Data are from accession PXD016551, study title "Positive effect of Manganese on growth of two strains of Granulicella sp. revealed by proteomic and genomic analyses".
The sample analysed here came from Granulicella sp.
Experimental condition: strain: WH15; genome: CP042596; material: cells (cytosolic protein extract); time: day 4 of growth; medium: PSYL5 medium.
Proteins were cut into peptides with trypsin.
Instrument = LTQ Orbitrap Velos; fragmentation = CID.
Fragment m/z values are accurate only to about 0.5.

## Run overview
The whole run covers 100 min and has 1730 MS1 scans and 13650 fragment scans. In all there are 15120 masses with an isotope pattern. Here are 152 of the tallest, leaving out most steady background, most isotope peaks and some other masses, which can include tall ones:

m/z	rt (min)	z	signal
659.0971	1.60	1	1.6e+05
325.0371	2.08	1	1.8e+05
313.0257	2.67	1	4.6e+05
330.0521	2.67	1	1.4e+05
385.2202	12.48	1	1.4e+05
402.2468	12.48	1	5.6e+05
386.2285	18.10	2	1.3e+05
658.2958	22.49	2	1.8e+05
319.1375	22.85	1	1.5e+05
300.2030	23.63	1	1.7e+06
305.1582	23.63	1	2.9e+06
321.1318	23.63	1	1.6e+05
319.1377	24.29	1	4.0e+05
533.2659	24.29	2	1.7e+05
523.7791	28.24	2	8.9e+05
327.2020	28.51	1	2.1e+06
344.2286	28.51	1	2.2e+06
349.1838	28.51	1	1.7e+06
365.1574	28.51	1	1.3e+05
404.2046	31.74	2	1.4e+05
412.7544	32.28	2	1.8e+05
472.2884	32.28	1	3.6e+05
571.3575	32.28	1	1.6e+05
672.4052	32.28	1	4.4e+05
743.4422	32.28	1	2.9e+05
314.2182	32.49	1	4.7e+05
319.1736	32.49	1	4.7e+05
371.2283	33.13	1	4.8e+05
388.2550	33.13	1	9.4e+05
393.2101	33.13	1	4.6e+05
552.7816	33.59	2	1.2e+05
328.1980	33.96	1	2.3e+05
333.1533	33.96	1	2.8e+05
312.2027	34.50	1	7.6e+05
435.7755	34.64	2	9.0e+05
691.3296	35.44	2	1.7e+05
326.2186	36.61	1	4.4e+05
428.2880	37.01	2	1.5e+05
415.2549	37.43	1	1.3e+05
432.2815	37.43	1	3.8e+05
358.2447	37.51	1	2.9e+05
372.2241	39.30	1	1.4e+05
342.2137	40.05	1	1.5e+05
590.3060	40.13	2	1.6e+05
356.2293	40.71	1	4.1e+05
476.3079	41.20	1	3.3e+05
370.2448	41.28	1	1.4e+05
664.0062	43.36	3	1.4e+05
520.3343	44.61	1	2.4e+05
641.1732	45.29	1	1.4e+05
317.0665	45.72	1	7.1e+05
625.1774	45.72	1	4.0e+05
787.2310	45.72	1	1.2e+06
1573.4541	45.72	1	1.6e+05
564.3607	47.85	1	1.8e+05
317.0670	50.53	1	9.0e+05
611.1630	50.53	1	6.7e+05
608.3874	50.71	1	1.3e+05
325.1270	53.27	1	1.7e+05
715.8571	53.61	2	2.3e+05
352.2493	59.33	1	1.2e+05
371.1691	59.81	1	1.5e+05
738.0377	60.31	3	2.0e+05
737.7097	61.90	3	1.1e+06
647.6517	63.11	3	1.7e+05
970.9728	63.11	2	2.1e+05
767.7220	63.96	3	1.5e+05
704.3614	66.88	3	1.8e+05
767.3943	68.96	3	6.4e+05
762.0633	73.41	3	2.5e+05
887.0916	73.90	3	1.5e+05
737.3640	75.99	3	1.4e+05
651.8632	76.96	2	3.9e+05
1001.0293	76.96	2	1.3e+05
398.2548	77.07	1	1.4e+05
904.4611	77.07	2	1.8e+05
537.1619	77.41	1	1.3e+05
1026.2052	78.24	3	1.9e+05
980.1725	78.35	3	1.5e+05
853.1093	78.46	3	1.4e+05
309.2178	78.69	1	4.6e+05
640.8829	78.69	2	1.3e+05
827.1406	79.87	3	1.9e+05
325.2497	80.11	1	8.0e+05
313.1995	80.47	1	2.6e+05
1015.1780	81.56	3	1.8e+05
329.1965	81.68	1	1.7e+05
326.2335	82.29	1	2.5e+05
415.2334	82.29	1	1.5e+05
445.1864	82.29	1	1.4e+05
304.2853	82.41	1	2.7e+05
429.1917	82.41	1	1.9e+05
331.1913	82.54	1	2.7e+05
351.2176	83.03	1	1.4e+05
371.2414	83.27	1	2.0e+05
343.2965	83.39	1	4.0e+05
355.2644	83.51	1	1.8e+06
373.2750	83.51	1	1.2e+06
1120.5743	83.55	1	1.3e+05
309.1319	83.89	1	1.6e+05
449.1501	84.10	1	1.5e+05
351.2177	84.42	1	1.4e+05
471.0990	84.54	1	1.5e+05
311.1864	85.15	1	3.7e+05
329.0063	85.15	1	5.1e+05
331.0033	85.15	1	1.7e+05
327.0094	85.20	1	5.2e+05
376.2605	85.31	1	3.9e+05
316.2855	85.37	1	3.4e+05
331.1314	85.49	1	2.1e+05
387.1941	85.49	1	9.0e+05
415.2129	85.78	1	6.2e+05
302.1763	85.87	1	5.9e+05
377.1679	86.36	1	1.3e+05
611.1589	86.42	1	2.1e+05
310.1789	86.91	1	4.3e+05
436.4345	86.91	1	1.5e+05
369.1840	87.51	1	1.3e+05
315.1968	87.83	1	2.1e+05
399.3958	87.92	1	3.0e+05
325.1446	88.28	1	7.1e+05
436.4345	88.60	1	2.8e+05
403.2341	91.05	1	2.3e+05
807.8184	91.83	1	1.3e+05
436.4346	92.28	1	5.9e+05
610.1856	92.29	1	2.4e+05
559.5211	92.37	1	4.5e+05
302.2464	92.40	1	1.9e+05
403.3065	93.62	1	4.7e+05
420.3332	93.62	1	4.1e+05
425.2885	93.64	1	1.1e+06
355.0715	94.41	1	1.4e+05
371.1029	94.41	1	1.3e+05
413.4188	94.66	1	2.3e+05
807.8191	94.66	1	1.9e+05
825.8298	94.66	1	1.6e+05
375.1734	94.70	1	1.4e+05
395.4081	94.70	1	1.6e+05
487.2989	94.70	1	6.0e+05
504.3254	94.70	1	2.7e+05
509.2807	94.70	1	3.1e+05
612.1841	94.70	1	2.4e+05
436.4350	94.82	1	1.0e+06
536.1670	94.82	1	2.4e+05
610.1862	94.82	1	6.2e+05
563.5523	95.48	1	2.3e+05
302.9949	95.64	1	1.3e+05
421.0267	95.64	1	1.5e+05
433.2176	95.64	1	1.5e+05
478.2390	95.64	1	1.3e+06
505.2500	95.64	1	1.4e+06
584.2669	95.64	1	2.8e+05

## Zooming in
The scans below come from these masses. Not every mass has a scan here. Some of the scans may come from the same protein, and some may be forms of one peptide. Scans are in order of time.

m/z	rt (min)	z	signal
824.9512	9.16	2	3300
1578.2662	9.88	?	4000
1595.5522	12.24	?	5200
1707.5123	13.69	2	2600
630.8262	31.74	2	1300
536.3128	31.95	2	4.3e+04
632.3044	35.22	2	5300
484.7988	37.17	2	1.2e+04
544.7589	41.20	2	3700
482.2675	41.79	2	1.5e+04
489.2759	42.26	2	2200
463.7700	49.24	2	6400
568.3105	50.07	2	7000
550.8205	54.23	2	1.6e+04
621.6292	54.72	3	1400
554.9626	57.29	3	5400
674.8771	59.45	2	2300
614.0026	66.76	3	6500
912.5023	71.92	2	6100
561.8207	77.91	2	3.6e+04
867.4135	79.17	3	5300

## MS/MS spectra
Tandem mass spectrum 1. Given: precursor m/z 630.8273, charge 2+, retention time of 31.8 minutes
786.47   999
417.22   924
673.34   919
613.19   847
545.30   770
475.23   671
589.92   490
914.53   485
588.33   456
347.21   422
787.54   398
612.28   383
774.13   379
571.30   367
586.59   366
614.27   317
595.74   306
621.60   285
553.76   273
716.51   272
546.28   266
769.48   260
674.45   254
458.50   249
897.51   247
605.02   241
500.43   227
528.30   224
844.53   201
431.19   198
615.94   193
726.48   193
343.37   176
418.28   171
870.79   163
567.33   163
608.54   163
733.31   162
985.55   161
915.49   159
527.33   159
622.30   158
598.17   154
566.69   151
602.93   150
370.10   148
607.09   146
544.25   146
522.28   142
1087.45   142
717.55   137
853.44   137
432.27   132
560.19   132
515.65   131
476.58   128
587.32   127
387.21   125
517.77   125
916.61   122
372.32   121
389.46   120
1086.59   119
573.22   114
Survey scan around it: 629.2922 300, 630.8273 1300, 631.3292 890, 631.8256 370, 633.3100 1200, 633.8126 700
Candidates:
1. AGFAQLQQGGQR (99%)
Matched peaks: 347.21: b4+; 417.22: y4+; 418.28: y4+ 13C; 475.23: b5+; 527.33: y5-H2O+; 528.30: y5-NH3+; 545.30: y5+; 546.28: y5+ 13C; 571.30: b6-NH3+; 588.33: b6+; 673.34: y6+; 674.45: y6+ 13C; 716.51: b7+; 717.55: b7+ 13C; 786.47: y7+; 787.54: y7+ 13C; 844.53: b8+; 897.51: y8-NH3+; 914.53: y8+; 915.49: y8+ 13C; 985.55: y9+; 1086.59: b11+

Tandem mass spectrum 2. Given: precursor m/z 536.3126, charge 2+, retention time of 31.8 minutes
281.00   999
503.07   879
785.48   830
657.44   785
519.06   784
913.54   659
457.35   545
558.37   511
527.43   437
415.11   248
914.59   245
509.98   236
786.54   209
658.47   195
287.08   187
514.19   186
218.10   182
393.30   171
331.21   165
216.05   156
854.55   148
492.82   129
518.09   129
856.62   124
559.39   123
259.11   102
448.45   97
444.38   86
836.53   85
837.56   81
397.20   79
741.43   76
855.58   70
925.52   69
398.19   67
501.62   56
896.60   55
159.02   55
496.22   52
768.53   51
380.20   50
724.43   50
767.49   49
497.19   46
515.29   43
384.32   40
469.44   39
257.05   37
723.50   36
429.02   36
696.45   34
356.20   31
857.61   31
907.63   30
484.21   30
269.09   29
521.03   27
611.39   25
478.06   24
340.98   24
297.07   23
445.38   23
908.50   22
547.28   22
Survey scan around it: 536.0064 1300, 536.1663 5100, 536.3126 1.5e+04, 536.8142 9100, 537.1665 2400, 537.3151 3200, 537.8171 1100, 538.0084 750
Candidates:
1. SAGAQVNLIAK (99%)
Matched peaks: 159.02: b2+; 216.05: b3+; 218.10: y2+; 259.11: a4+; 269.09: b4-H2O+; 287.08: b4+; 331.21: y3+; 393.30: y7++; 397.20: b5-H2O+; 415.11: b5+; 444.38: y4+; 445.38: y4+ 13C; 457.35: y9++; 492.82: y10++; 496.22: b6-H2O+; 514.19: b6+; 515.29: b6+ 13C; 527.43: precursor-H2O++; 558.37: y5+; 559.39: y5+ 13C; 657.44: y6+; 658.47: y6+ 13C; 723.50: b8-H2O+; 724.43: b8-NH3+; 741.43: b8+; 767.49: y7-H2O+; 768.53: y7-NH3+; 785.48: y7+; 786.54: y7+ 13C; 836.53: b9-H2O+; 854.55: b9+; 855.58: b9+ 13C; 856.62: y8+; 857.61: y8+ 13C; 896.60: y9-NH3+; 907.63: b10-H2O+; 913.54: y9+; 914.59: y9+ 13C; 925.52: b10+

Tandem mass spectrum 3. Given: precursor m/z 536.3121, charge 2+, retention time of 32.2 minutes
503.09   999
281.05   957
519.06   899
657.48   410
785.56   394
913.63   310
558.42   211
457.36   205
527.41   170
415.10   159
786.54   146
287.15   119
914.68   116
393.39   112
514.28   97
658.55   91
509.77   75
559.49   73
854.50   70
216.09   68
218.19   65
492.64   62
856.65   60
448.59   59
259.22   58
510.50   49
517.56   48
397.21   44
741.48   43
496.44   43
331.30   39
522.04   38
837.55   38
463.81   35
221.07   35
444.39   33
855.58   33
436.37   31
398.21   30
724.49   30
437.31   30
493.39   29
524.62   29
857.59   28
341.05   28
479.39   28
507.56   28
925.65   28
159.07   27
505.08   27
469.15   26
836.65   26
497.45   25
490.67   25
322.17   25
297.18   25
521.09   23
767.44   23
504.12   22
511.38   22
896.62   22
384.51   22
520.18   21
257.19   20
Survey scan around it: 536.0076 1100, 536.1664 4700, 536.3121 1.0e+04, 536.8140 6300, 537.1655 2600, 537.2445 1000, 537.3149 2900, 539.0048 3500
Same precursor as scan 2 and at about the same time. The peaks in common include scan 2's y4+, y5+, y6+, y7+, y7++, y8+, y9+ and y9++.
Candidates:
1. SAGAQVNLIAK (99%)
Matched peaks: 159.07: b2+; 216.09: b3+; 218.19: y2+; 259.22: a4+; 287.15: b4+; 331.30: y3+; 393.39: y7++; 397.21: b5-H2O+; 415.10: b5+; 444.39: y4+; 457.36: y9++; 514.28: b6+; 527.41: precursor-H2O++; 558.42: y5+; 559.49: y5+ 13C; 657.48: y6+; 658.55: y6+ 13C; 724.49: b8-NH3+; 741.48: b8+; 785.56: y7+; 786.54: y7+ 13C; 837.55: b9-NH3+; 854.50: b9+; 855.58: b9+ 13C; 856.65: y8+; 857.59: y8+ 13C; 896.62: y9-NH3+; 913.63: y9+; 914.68: y9+ 13C; 925.65: b10+

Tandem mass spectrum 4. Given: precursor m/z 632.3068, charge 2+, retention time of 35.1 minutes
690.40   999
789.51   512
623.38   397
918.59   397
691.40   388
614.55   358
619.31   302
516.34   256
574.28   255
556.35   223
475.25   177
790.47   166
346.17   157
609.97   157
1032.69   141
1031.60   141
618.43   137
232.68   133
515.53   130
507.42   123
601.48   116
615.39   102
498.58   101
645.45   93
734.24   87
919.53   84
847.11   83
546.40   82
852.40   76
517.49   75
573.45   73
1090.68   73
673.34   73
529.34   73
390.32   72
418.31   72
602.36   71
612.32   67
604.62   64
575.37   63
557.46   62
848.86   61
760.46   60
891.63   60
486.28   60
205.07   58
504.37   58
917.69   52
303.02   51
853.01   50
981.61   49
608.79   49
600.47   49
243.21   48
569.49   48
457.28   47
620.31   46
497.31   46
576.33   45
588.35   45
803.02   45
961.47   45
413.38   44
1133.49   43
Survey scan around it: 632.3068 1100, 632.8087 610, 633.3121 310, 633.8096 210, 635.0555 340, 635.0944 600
Candidates: none found

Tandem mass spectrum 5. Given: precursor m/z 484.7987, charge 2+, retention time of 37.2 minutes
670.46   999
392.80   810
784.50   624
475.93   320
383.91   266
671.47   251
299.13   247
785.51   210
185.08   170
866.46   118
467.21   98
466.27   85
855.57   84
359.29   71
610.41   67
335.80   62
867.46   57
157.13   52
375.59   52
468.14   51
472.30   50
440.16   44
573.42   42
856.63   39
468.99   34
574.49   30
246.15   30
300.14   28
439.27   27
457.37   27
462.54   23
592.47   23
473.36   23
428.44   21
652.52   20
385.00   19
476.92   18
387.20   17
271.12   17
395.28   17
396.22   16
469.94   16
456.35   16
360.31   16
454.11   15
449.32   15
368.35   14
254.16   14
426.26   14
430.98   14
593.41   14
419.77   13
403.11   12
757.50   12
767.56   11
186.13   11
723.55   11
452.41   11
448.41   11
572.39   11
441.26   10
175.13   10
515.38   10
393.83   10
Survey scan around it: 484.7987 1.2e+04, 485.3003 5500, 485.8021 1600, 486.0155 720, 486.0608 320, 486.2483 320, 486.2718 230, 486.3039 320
Candidates:
1. IANPTILAR (99%)
Matched peaks: 185.08: b2+; 246.15: y2+; 299.13: b3+; 335.80: y6++; 359.29: y3+; 360.31: y3+ 13C; 383.91: y7-H2O++; 392.80: y7++; 428.44: y8++; 472.30: y4+; 475.93: precursor-H2O++; 573.42: y5+; 592.47: b6-H2O+; 610.41: b6+; 670.46: y6+; 671.47: y6+ 13C; 784.50: y7+; 785.51: y7+ 13C; 855.57: y8+; 856.63: y8+ 13C

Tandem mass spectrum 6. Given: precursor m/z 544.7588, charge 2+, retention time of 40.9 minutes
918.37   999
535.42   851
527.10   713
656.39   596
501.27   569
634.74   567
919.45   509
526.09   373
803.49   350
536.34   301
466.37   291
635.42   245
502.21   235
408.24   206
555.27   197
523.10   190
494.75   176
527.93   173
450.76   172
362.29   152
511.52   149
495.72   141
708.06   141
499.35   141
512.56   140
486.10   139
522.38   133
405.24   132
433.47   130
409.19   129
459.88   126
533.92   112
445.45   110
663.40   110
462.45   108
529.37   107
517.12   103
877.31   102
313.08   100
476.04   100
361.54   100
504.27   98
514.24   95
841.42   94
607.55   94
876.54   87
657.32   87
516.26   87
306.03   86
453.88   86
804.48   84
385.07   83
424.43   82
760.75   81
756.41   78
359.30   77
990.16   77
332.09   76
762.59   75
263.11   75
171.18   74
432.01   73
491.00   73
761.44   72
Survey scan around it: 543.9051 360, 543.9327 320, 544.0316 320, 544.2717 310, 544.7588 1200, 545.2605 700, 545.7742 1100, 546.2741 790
Candidates:
1. VADFTFNM(ox)K (99%)
Matched peaks: 171.18: b2+; 405.24: a4+; 408.24: y3+; 459.88: y7++; 516.26: b5-H2O+; 535.42: precursor-H2O++; 555.27: y4+; 656.39: y5+; 657.32: y5+ 13C; 663.40: b6-H2O+; 803.49: y6+; 804.48: y6+ 13C; 918.37: y7+; 919.45: y7+ 13C

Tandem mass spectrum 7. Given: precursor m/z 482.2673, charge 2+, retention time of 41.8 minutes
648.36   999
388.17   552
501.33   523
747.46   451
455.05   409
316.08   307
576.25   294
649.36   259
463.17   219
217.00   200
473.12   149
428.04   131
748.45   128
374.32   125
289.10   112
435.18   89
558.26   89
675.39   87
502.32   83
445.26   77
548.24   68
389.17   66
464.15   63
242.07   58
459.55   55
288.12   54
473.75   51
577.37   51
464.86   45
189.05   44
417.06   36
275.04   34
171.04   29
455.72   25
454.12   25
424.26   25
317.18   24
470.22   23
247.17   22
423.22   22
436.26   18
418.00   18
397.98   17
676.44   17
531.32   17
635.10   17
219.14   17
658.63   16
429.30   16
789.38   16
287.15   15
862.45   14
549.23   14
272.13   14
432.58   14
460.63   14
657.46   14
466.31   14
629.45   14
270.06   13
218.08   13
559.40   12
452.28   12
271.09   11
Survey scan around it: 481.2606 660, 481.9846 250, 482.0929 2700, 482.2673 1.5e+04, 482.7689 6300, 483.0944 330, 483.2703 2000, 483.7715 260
Candidates:
1. TDVFIVNR (99%)
Matched peaks: 189.05: a2+; 217.00: b2+; 288.12: a3+; 289.10: y2+; 316.08: b3+; 374.32: y6++; 388.17: y3+; 389.17: y3+ 13C; 435.18: a4+; 445.26: b4-H2O+; 463.17: b4+; 464.15: b4+ 13C; 473.12: precursor-H2O++; 501.33: y4+; 502.32: y4+ 13C; 548.24: a5+; 558.26: b5-H2O+; 559.40: b5-H2O+ 13C; 576.25: b5+; 577.37: b5+ 13C; 648.36: y5+; 649.36: y5+ 13C; 675.39: b6+; 676.44: b6+ 13C; 747.46: y6+; 748.45: y6+ 13C

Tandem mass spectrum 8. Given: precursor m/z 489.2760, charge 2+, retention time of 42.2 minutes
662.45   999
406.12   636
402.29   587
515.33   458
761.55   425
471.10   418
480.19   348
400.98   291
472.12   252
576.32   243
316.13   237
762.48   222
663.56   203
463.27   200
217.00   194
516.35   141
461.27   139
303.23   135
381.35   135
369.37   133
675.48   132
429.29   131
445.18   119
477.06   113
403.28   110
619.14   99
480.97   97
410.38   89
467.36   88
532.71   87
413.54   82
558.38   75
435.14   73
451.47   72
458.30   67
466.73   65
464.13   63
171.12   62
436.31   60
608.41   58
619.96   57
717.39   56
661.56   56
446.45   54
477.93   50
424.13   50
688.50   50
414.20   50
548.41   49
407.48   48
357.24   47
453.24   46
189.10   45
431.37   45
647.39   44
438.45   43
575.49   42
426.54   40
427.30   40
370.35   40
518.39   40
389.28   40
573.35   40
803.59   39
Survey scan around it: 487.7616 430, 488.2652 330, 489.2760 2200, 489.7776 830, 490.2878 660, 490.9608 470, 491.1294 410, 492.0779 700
Compared with scan 7, the neutral mass is about 14.02 Da heavier. The peaks in common include scan 7's b2+, b3+, b4+, b5+ and b6+. Moved by the same mass: that scan's y2+ to 303.23, y3+ to 402.29, y4+ to 515.33, y5+ to 662.45, y6+ to 761.55.
Candidates:
1. TDVFIVNR(me) (90%)
Matched peaks: 171.12: y1-H2O+; 217.00: b2+; 303.23: y2+; 316.13: b3+; 381.35: y6++; 402.29: y3+; 403.28: y3+ 13C; 445.18: b4-H2O+; 463.27: b4+; 464.13: b4+ 13C; 480.19: precursor-H2O++; 515.33: y4+; 516.35: y4+ 13C; 558.38: b5-H2O+; 576.32: b5+; 647.39: a6+; 662.45: y5+; 663.56: y5+ 13C; 675.48: b6+; 761.55: y6+; 762.48: y6+ 13C

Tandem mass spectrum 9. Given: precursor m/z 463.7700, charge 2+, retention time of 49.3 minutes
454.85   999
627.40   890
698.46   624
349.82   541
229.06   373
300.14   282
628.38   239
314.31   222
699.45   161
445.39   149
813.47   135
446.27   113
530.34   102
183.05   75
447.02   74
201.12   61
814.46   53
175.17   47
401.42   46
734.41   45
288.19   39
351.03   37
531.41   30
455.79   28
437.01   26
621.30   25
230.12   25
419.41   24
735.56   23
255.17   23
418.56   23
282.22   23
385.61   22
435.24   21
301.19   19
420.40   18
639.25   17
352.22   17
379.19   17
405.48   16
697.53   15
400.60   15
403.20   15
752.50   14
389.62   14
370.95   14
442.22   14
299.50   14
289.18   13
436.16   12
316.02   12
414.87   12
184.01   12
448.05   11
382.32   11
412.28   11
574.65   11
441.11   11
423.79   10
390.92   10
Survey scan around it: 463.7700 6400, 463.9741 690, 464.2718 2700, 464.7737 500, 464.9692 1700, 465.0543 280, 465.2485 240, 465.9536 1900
Candidates:
1. AN(deam)LPEIIR (99%)
Matched peaks: 175.17: y1+; 282.22: b3-H2O+; 288.19: y2+; 300.14: b3+; 314.31: y5++; 401.42: y3+; 454.85: precursor-H2O++; 530.34: y4+; 531.41: y4+ 13C; 621.30: b6-H2O+; 627.40: y5+; 628.38: y5+ 13C; 734.41: b7-H2O+; 735.56: b7-H2O+ 13C

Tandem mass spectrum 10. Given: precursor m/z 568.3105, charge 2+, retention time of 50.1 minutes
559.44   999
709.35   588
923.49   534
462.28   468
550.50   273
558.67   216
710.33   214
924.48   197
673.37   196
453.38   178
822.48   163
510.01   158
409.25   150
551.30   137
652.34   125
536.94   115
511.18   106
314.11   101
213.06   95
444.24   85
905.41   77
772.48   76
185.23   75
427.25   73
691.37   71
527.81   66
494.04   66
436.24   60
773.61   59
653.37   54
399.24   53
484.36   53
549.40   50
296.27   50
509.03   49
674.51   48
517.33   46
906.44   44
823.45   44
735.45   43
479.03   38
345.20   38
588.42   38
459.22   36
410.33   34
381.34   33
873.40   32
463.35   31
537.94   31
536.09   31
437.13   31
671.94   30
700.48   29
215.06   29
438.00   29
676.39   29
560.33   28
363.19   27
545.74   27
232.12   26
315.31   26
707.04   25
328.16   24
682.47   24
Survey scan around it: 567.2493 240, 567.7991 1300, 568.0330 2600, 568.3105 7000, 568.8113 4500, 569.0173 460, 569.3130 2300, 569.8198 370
Candidates:
1. LVTLGTDGFGR (99%)
Matched peaks: 185.23: a2+; 213.06: b2+; 232.12: y2+; 296.27: b3-H2O+; 314.11: b3+; 399.24: a4+; 409.25: b4-H2O+; 427.25: b4+; 436.24: y4+; 453.38: y9-H2O++; 462.28: y9++; 484.36: b5+; 551.30: y5+; 559.44: precursor-H2O++; 652.34: y6+; 653.37: y6+ 13C; 682.47: b7-H2O+; 691.37: y7-H2O+; 700.48: b7+; 709.35: y7+; 710.33: y7+ 13C; 822.48: y8+; 823.45: y8+ 13C; 905.41: y9-H2O+; 923.49: y9+; 924.48: y9+ 13C

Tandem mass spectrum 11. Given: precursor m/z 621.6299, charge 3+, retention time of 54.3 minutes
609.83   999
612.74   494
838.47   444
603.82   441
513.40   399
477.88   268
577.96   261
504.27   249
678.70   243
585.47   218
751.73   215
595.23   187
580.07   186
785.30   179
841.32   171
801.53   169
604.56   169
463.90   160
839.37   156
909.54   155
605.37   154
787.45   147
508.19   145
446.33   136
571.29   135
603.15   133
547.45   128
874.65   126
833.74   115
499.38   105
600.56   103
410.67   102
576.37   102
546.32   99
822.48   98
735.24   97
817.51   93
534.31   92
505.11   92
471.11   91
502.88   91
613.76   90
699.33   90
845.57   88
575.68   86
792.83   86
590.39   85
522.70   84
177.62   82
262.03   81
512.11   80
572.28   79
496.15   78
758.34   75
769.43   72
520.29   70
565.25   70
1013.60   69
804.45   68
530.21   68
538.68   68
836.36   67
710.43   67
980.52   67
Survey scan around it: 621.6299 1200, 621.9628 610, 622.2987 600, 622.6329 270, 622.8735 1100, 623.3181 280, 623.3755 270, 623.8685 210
Candidates:
1. QHEGLEM(ox)IASENFVSR (95%)
Matched peaks: 262.03: y2+; 477.88: b8++; 508.19: y4+; 512.11: y9++; 513.40: b9++; 565.25: b5+; 585.47: y10++; 612.74: b11-H2O++ or b11-NH3++; 678.70: b12++; 735.24: y13++; 801.53: b14++; 838.47: y7+; 839.37: y7+ 13C; 841.32: b7+; 909.54: y8+

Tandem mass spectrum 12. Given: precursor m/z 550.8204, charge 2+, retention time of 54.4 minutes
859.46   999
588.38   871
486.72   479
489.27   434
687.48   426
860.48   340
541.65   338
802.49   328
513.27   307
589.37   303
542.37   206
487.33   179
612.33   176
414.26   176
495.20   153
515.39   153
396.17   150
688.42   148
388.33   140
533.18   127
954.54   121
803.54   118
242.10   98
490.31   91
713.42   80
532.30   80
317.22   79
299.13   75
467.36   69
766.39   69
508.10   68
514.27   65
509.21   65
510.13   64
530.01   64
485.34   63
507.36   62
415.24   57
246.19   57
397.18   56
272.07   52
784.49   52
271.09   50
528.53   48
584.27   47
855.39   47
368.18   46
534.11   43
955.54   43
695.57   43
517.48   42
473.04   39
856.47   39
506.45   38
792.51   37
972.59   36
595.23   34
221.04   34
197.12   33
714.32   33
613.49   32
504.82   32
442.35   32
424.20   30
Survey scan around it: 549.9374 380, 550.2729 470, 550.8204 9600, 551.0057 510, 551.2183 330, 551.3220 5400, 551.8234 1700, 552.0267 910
Candidates:
1. AGLGDVVTAAVK (99%)
Matched peaks: 242.10: b3+; 246.19: y2+; 271.09: a4+; 317.22: y3+; 388.33: y4+; 396.17: b5-H2O+; 414.26: b5+; 415.24: b5+ 13C; 486.72: y10++; 489.27: y5+; 490.31: y5+ 13C; 495.20: b6-H2O+; 513.27: b6+; 514.27: b6+ 13C; 515.39: y11++; 541.65: precursor-H2O++; 588.38: y6+; 589.37: y6+ 13C; 612.33: b7+; 613.49: b7+ 13C; 687.48: y7+; 688.42: y7+ 13C; 713.42: b8+; 714.32: b8+ 13C; 766.39: b9-H2O+; 802.49: y8+; 803.54: y8+ 13C; 855.39: b10+; 859.46: y9+; 860.48: y9+ 13C; 954.54: b11+; 972.59: y10+

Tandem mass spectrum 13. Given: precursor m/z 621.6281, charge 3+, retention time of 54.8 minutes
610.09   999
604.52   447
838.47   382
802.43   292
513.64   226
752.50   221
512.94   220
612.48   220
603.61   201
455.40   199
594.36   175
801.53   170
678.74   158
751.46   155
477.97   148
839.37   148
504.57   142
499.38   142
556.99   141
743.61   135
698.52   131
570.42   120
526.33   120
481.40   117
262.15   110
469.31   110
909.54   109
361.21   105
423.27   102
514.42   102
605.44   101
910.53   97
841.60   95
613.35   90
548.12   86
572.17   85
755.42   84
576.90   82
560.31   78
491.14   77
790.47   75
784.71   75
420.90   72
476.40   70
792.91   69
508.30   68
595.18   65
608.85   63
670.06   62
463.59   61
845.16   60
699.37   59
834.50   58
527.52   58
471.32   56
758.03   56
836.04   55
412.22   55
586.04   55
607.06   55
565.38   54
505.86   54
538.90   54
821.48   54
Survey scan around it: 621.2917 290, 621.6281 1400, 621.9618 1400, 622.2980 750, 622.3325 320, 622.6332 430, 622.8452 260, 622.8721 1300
The same precursor as scan 11 and at about the same time. Recurring here: that scan's b8++, b9++, b12++, b14++, y2+, y4+, y7+ and y8+.
Candidates:
1. QHEGLEM(ox)IASENFVSR (80%)
Matched peaks: 262.15: y2+; 361.21: y3+; 455.40: y8++; 477.97: b8++; 508.30: y4+; 513.64: b9++; 556.99: b10++; 565.38: b5+; 612.48: b11-H2O++; 678.74: b12++; 751.46: y6+; 801.53: b14++; 821.48: y7-NH3+; 838.47: y7+; 839.37: y7+ 13C; 841.60: b7+; 845.16: b15++; 909.54: y8+

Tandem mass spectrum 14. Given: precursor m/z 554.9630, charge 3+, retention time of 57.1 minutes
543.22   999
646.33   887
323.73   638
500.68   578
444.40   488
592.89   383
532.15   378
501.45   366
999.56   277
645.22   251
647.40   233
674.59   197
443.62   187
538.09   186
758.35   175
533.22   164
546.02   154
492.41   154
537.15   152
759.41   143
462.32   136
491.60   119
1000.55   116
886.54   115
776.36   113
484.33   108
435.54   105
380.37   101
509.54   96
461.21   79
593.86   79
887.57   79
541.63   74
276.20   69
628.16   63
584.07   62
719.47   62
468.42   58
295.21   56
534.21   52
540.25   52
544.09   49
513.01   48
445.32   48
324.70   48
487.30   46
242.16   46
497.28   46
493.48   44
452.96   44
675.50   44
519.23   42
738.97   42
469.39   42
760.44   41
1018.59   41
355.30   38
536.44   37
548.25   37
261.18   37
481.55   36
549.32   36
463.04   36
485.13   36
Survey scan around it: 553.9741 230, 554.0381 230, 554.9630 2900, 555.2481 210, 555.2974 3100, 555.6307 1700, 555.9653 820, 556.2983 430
Candidates: none found

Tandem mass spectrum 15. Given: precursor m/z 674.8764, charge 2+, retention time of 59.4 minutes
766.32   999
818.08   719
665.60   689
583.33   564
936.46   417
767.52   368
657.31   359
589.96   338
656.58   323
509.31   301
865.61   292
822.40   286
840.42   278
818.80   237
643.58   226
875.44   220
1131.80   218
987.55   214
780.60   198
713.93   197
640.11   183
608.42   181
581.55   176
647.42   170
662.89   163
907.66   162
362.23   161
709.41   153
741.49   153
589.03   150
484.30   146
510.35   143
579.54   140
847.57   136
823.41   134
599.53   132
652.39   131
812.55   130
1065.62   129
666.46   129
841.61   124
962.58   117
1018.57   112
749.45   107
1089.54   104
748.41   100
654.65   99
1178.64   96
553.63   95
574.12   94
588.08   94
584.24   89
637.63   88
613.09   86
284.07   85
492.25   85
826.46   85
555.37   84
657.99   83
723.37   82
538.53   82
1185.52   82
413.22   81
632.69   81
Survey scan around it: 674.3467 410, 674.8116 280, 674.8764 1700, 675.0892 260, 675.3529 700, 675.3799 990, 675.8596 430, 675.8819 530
Candidates:
1. AVLEAVGTVFTNK (99%)
Matched peaks: 284.07: b3+; 362.23: y3+; 413.22: b4+; 484.30: b5+; 492.25: y4-NH3+; 509.31: y4+; 583.33: b6+; 584.24: b6+ 13C; 589.96: y11++; 608.42: y5+; 665.60: precursor-H2O++; 709.41: y6+; 723.37: b8-H2O+; 741.49: b8+; 748.41: y7-H2O+; 766.32: y7+; 767.52: y7+ 13C; 822.40: b9-H2O+; 823.41: b9-H2O+ 13C; 840.42: b9+; 841.61: b9+ 13C; 865.61: y8+; 936.46: y9+; 987.55: b10+; 1065.62: y10+; 1178.64: y11+; 1185.52: b12-NH3+

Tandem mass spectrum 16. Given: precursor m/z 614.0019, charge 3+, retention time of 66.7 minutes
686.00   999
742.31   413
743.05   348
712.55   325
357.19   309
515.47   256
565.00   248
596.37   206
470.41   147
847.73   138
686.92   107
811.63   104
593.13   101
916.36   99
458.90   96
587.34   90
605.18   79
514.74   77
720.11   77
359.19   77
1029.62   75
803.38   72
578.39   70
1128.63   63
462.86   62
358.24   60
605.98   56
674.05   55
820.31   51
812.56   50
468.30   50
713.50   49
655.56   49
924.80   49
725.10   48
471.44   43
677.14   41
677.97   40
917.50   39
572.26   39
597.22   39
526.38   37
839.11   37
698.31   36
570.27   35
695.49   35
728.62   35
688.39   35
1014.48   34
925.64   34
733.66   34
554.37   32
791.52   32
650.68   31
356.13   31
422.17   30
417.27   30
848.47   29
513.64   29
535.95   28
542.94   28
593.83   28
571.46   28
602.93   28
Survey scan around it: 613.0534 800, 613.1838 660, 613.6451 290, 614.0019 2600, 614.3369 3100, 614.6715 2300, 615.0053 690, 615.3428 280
Candidates:
1. IM(ox)SGPDADILVGNALPLK (90%)
Matched peaks: 357.19: y3+; 358.24: y3+ 13C; 458.90: b9++; 462.86: y9++; 470.41: y4+; 471.44: y4+ 13C; 515.47: b10++; 565.00: b11++; 593.13: b12++; 655.56: y6+; 686.00: b14++; 688.39: b7+; 712.55: y7+; 713.50: y7+ 13C; 742.31: b15++; 803.38: b8+; 811.63: y8+; 812.56: y8+ 13C; 847.73: b17++; 916.36: b9+; 917.50: b9+ 13C; 924.80: y9+; 925.64: y9+ 13C; 1029.62: b10+; 1128.63: b11+

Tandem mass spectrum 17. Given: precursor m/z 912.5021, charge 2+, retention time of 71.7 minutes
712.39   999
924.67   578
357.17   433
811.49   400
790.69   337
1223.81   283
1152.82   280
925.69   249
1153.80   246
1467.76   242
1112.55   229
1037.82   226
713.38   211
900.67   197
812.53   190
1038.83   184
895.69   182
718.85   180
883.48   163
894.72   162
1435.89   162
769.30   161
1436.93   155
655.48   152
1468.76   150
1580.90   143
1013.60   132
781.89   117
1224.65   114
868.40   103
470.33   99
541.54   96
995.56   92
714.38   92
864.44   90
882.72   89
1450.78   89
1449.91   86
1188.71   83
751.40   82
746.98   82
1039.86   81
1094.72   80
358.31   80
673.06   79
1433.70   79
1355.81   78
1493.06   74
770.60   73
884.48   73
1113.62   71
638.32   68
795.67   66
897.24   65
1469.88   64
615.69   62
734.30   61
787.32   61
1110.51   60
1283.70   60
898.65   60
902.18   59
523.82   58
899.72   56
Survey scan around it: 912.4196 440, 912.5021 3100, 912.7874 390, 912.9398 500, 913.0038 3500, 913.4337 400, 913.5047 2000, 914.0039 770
Against scan 16, this peptide measures about 15.99 Da lighter. The peaks in common include that scan's y3+, y4+, y6+, y7+, y8+ and y9+. Shifted by that mass: scan 16's b8+ to 787.32, b9+ to 900.67, b10+ to 1013.60, b11+ to 1112.55.
Candidates:
1. IMSGPDADILVGNALPLK (99%)
Matched peaks: 357.17: y3+; 358.31: y3+ 13C; 470.33: y4+; 541.54: y5+; 638.32: y6-NH3+; 655.48: y6+; 712.39: y7+; 713.38: y7+ 13C; 718.85: y14++; 746.98: y15++; 769.30: b8-H2O+; 787.32: b8+; 790.69: y16++; 811.49: y8+; 812.53: y8+ 13C; 900.67: b9+; 924.67: y9+; 925.69: y9+ 13C; 995.56: b10-H2O+; 1013.60: b10+; 1037.82: y10+; 1038.83: y10+ 13C; 1094.72: b11-H2O+; 1112.55: b11+; 1113.62: b11+ 13C; 1152.82: y11+; 1153.80: y11+ 13C; 1223.81: y12+; 1224.65: y12+ 13C; 1283.70: b13+; 1435.89: y14+; 1436.93: y14+ 13C; 1449.91: b15-H2O+; 1450.78: b15-NH3+; 1467.76: b15+; 1468.76: b15+ 13C; 1493.06: y15+

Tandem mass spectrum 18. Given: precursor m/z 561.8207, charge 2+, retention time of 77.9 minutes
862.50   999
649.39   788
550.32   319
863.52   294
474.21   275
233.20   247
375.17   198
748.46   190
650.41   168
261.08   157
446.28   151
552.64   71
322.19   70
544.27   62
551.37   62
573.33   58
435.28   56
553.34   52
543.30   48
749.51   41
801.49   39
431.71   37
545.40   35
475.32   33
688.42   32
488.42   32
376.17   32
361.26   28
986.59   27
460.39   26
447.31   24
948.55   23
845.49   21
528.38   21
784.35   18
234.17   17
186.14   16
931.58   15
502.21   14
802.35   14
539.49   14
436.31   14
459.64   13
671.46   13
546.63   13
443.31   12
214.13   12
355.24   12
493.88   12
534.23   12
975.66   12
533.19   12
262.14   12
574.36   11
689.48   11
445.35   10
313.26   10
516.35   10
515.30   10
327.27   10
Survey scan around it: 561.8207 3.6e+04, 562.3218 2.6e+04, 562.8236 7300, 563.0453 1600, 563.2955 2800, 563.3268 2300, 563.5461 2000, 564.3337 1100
Candidates:
1. FINVVDLFR (99%)
Matched peaks: 233.20: a2+; 261.08: b2+; 322.19: y2+; 375.17: b3+; 376.17: b3+ 13C; 431.71: y7++; 435.28: y3+; 436.31: y3+ 13C; 446.28: a4+; 474.21: b4+; 475.32: b4+ 13C; 488.42: y8++; 550.32: y4+; 551.37: y4+ 13C; 573.33: b5+; 574.36: b5+ 13C; 649.39: y5+; 650.41: y5+ 13C; 688.42: b6+; 689.48: b6+ 13C; 748.46: y6+; 749.51: y6+ 13C; 801.49: b7+; 802.35: b7+ 13C; 845.49: y7-NH3+; 862.50: y7+; 863.52: y7+ 13C; 948.55: b8+

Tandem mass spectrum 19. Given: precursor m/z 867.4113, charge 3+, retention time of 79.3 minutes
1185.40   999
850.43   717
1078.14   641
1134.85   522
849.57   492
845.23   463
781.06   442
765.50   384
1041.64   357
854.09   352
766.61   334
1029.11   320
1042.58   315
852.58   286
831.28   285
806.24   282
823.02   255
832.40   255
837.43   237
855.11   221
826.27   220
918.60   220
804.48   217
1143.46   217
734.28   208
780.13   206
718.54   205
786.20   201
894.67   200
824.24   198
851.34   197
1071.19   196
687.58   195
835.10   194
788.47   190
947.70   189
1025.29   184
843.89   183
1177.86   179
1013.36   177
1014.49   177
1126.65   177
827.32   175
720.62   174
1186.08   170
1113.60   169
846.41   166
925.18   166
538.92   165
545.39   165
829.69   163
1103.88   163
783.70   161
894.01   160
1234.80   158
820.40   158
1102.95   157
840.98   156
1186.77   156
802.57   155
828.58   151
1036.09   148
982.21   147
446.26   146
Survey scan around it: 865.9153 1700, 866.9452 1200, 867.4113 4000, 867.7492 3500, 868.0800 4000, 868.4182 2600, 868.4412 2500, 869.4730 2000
Candidates:
1. VMEM(ox)LSEHTLEGWFEGYVLTGR (70%)
2. VM(ox)EMLSEHTLEGWFEGYVLTGR (15%)
The doubt is over which residue is modified.
Matched peaks, taking the likeliest candidate: 446.26: y4+; 545.39: y5+; 687.58: b12++; 765.50: y7+; 854.09: b14++; 894.67: y8+; 918.60: b15++; 947.70: y16++; 1041.64: y9+; 1078.14: b18++; 1134.85: b19++; 1185.40: b20++ or y20++

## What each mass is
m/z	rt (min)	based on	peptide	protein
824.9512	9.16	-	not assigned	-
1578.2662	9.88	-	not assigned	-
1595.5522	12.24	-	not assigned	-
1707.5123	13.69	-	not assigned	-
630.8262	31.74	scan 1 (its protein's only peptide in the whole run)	AGFAQLQQGGQR	lysS (rests on one peptide)
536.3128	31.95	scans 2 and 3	SAGAQVNLIAK	rplB
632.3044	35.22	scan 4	not assigned	-
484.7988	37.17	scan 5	IANPTILAR	Probable phosphoketolase (A0A4Q0SYZ3)
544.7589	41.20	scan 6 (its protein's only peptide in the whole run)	VADFTFNM(ox)K	Lipoprotein (A0A4Q0T311) (rests on one peptide)
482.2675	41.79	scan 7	TDVFIVNR	a variant or close relative of rplB
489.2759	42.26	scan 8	TDVFIVNR(me)	a variant or close relative of rplB
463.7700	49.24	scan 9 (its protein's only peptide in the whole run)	AN(deam)LPEIIR	a variant or close relative of Alpha-amylase/alpha-mannosidase (GH57 family) (A0A7W8E5I7) (rests on one peptide)
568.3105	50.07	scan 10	LVTLGTDGFGR	Pyruvate dehydrogenase E1 component (A0A4V1L5J8)
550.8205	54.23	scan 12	AGLGDVVTAAVK	rplN
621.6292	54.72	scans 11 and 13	QHEGLEM(ox)IASENFVSR	glyA
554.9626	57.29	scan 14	not assigned	-
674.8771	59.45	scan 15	AVLEAVGTVFTNK	glyA
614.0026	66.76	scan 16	IM(ox)SGPDADILVGNALPLK	rplB
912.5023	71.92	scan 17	IMSGPDADILVGNALPLK	rplB
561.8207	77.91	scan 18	FINVVDLFR	Probable phosphoketolase (A0A4Q0SYZ3)
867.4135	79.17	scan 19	VMEM(ox)LSEHTLEGWFEGYVLTGR (site uncertain)	Probable phosphoketolase (A0A4Q0SYZ3)

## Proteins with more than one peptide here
- Scans 2, 3, 7, 8, 16 and 17: 3 peptides of Large ribosomal subunit protein uL2 (rplB, A0A7W7ZAC1, Granulicella aggregans) or of its close relatives.
- Scans 5, 18 and 19: 3 peptides of Probable phosphoketolase (GRAN_3312, A0A4Q0SYZ3, Granulicella sibirica). These scans cover residues 223-231, 475-496 and 671-679 of its 808 residues.
- Scans 11 and 15: 2 peptides of Serine hydroxymethyltransferase (glyA, A0A7W7ZCB7, Granulicella aggregans). These scans cover residues 27-55 of its 420 residues. Scan 13 may belong here too.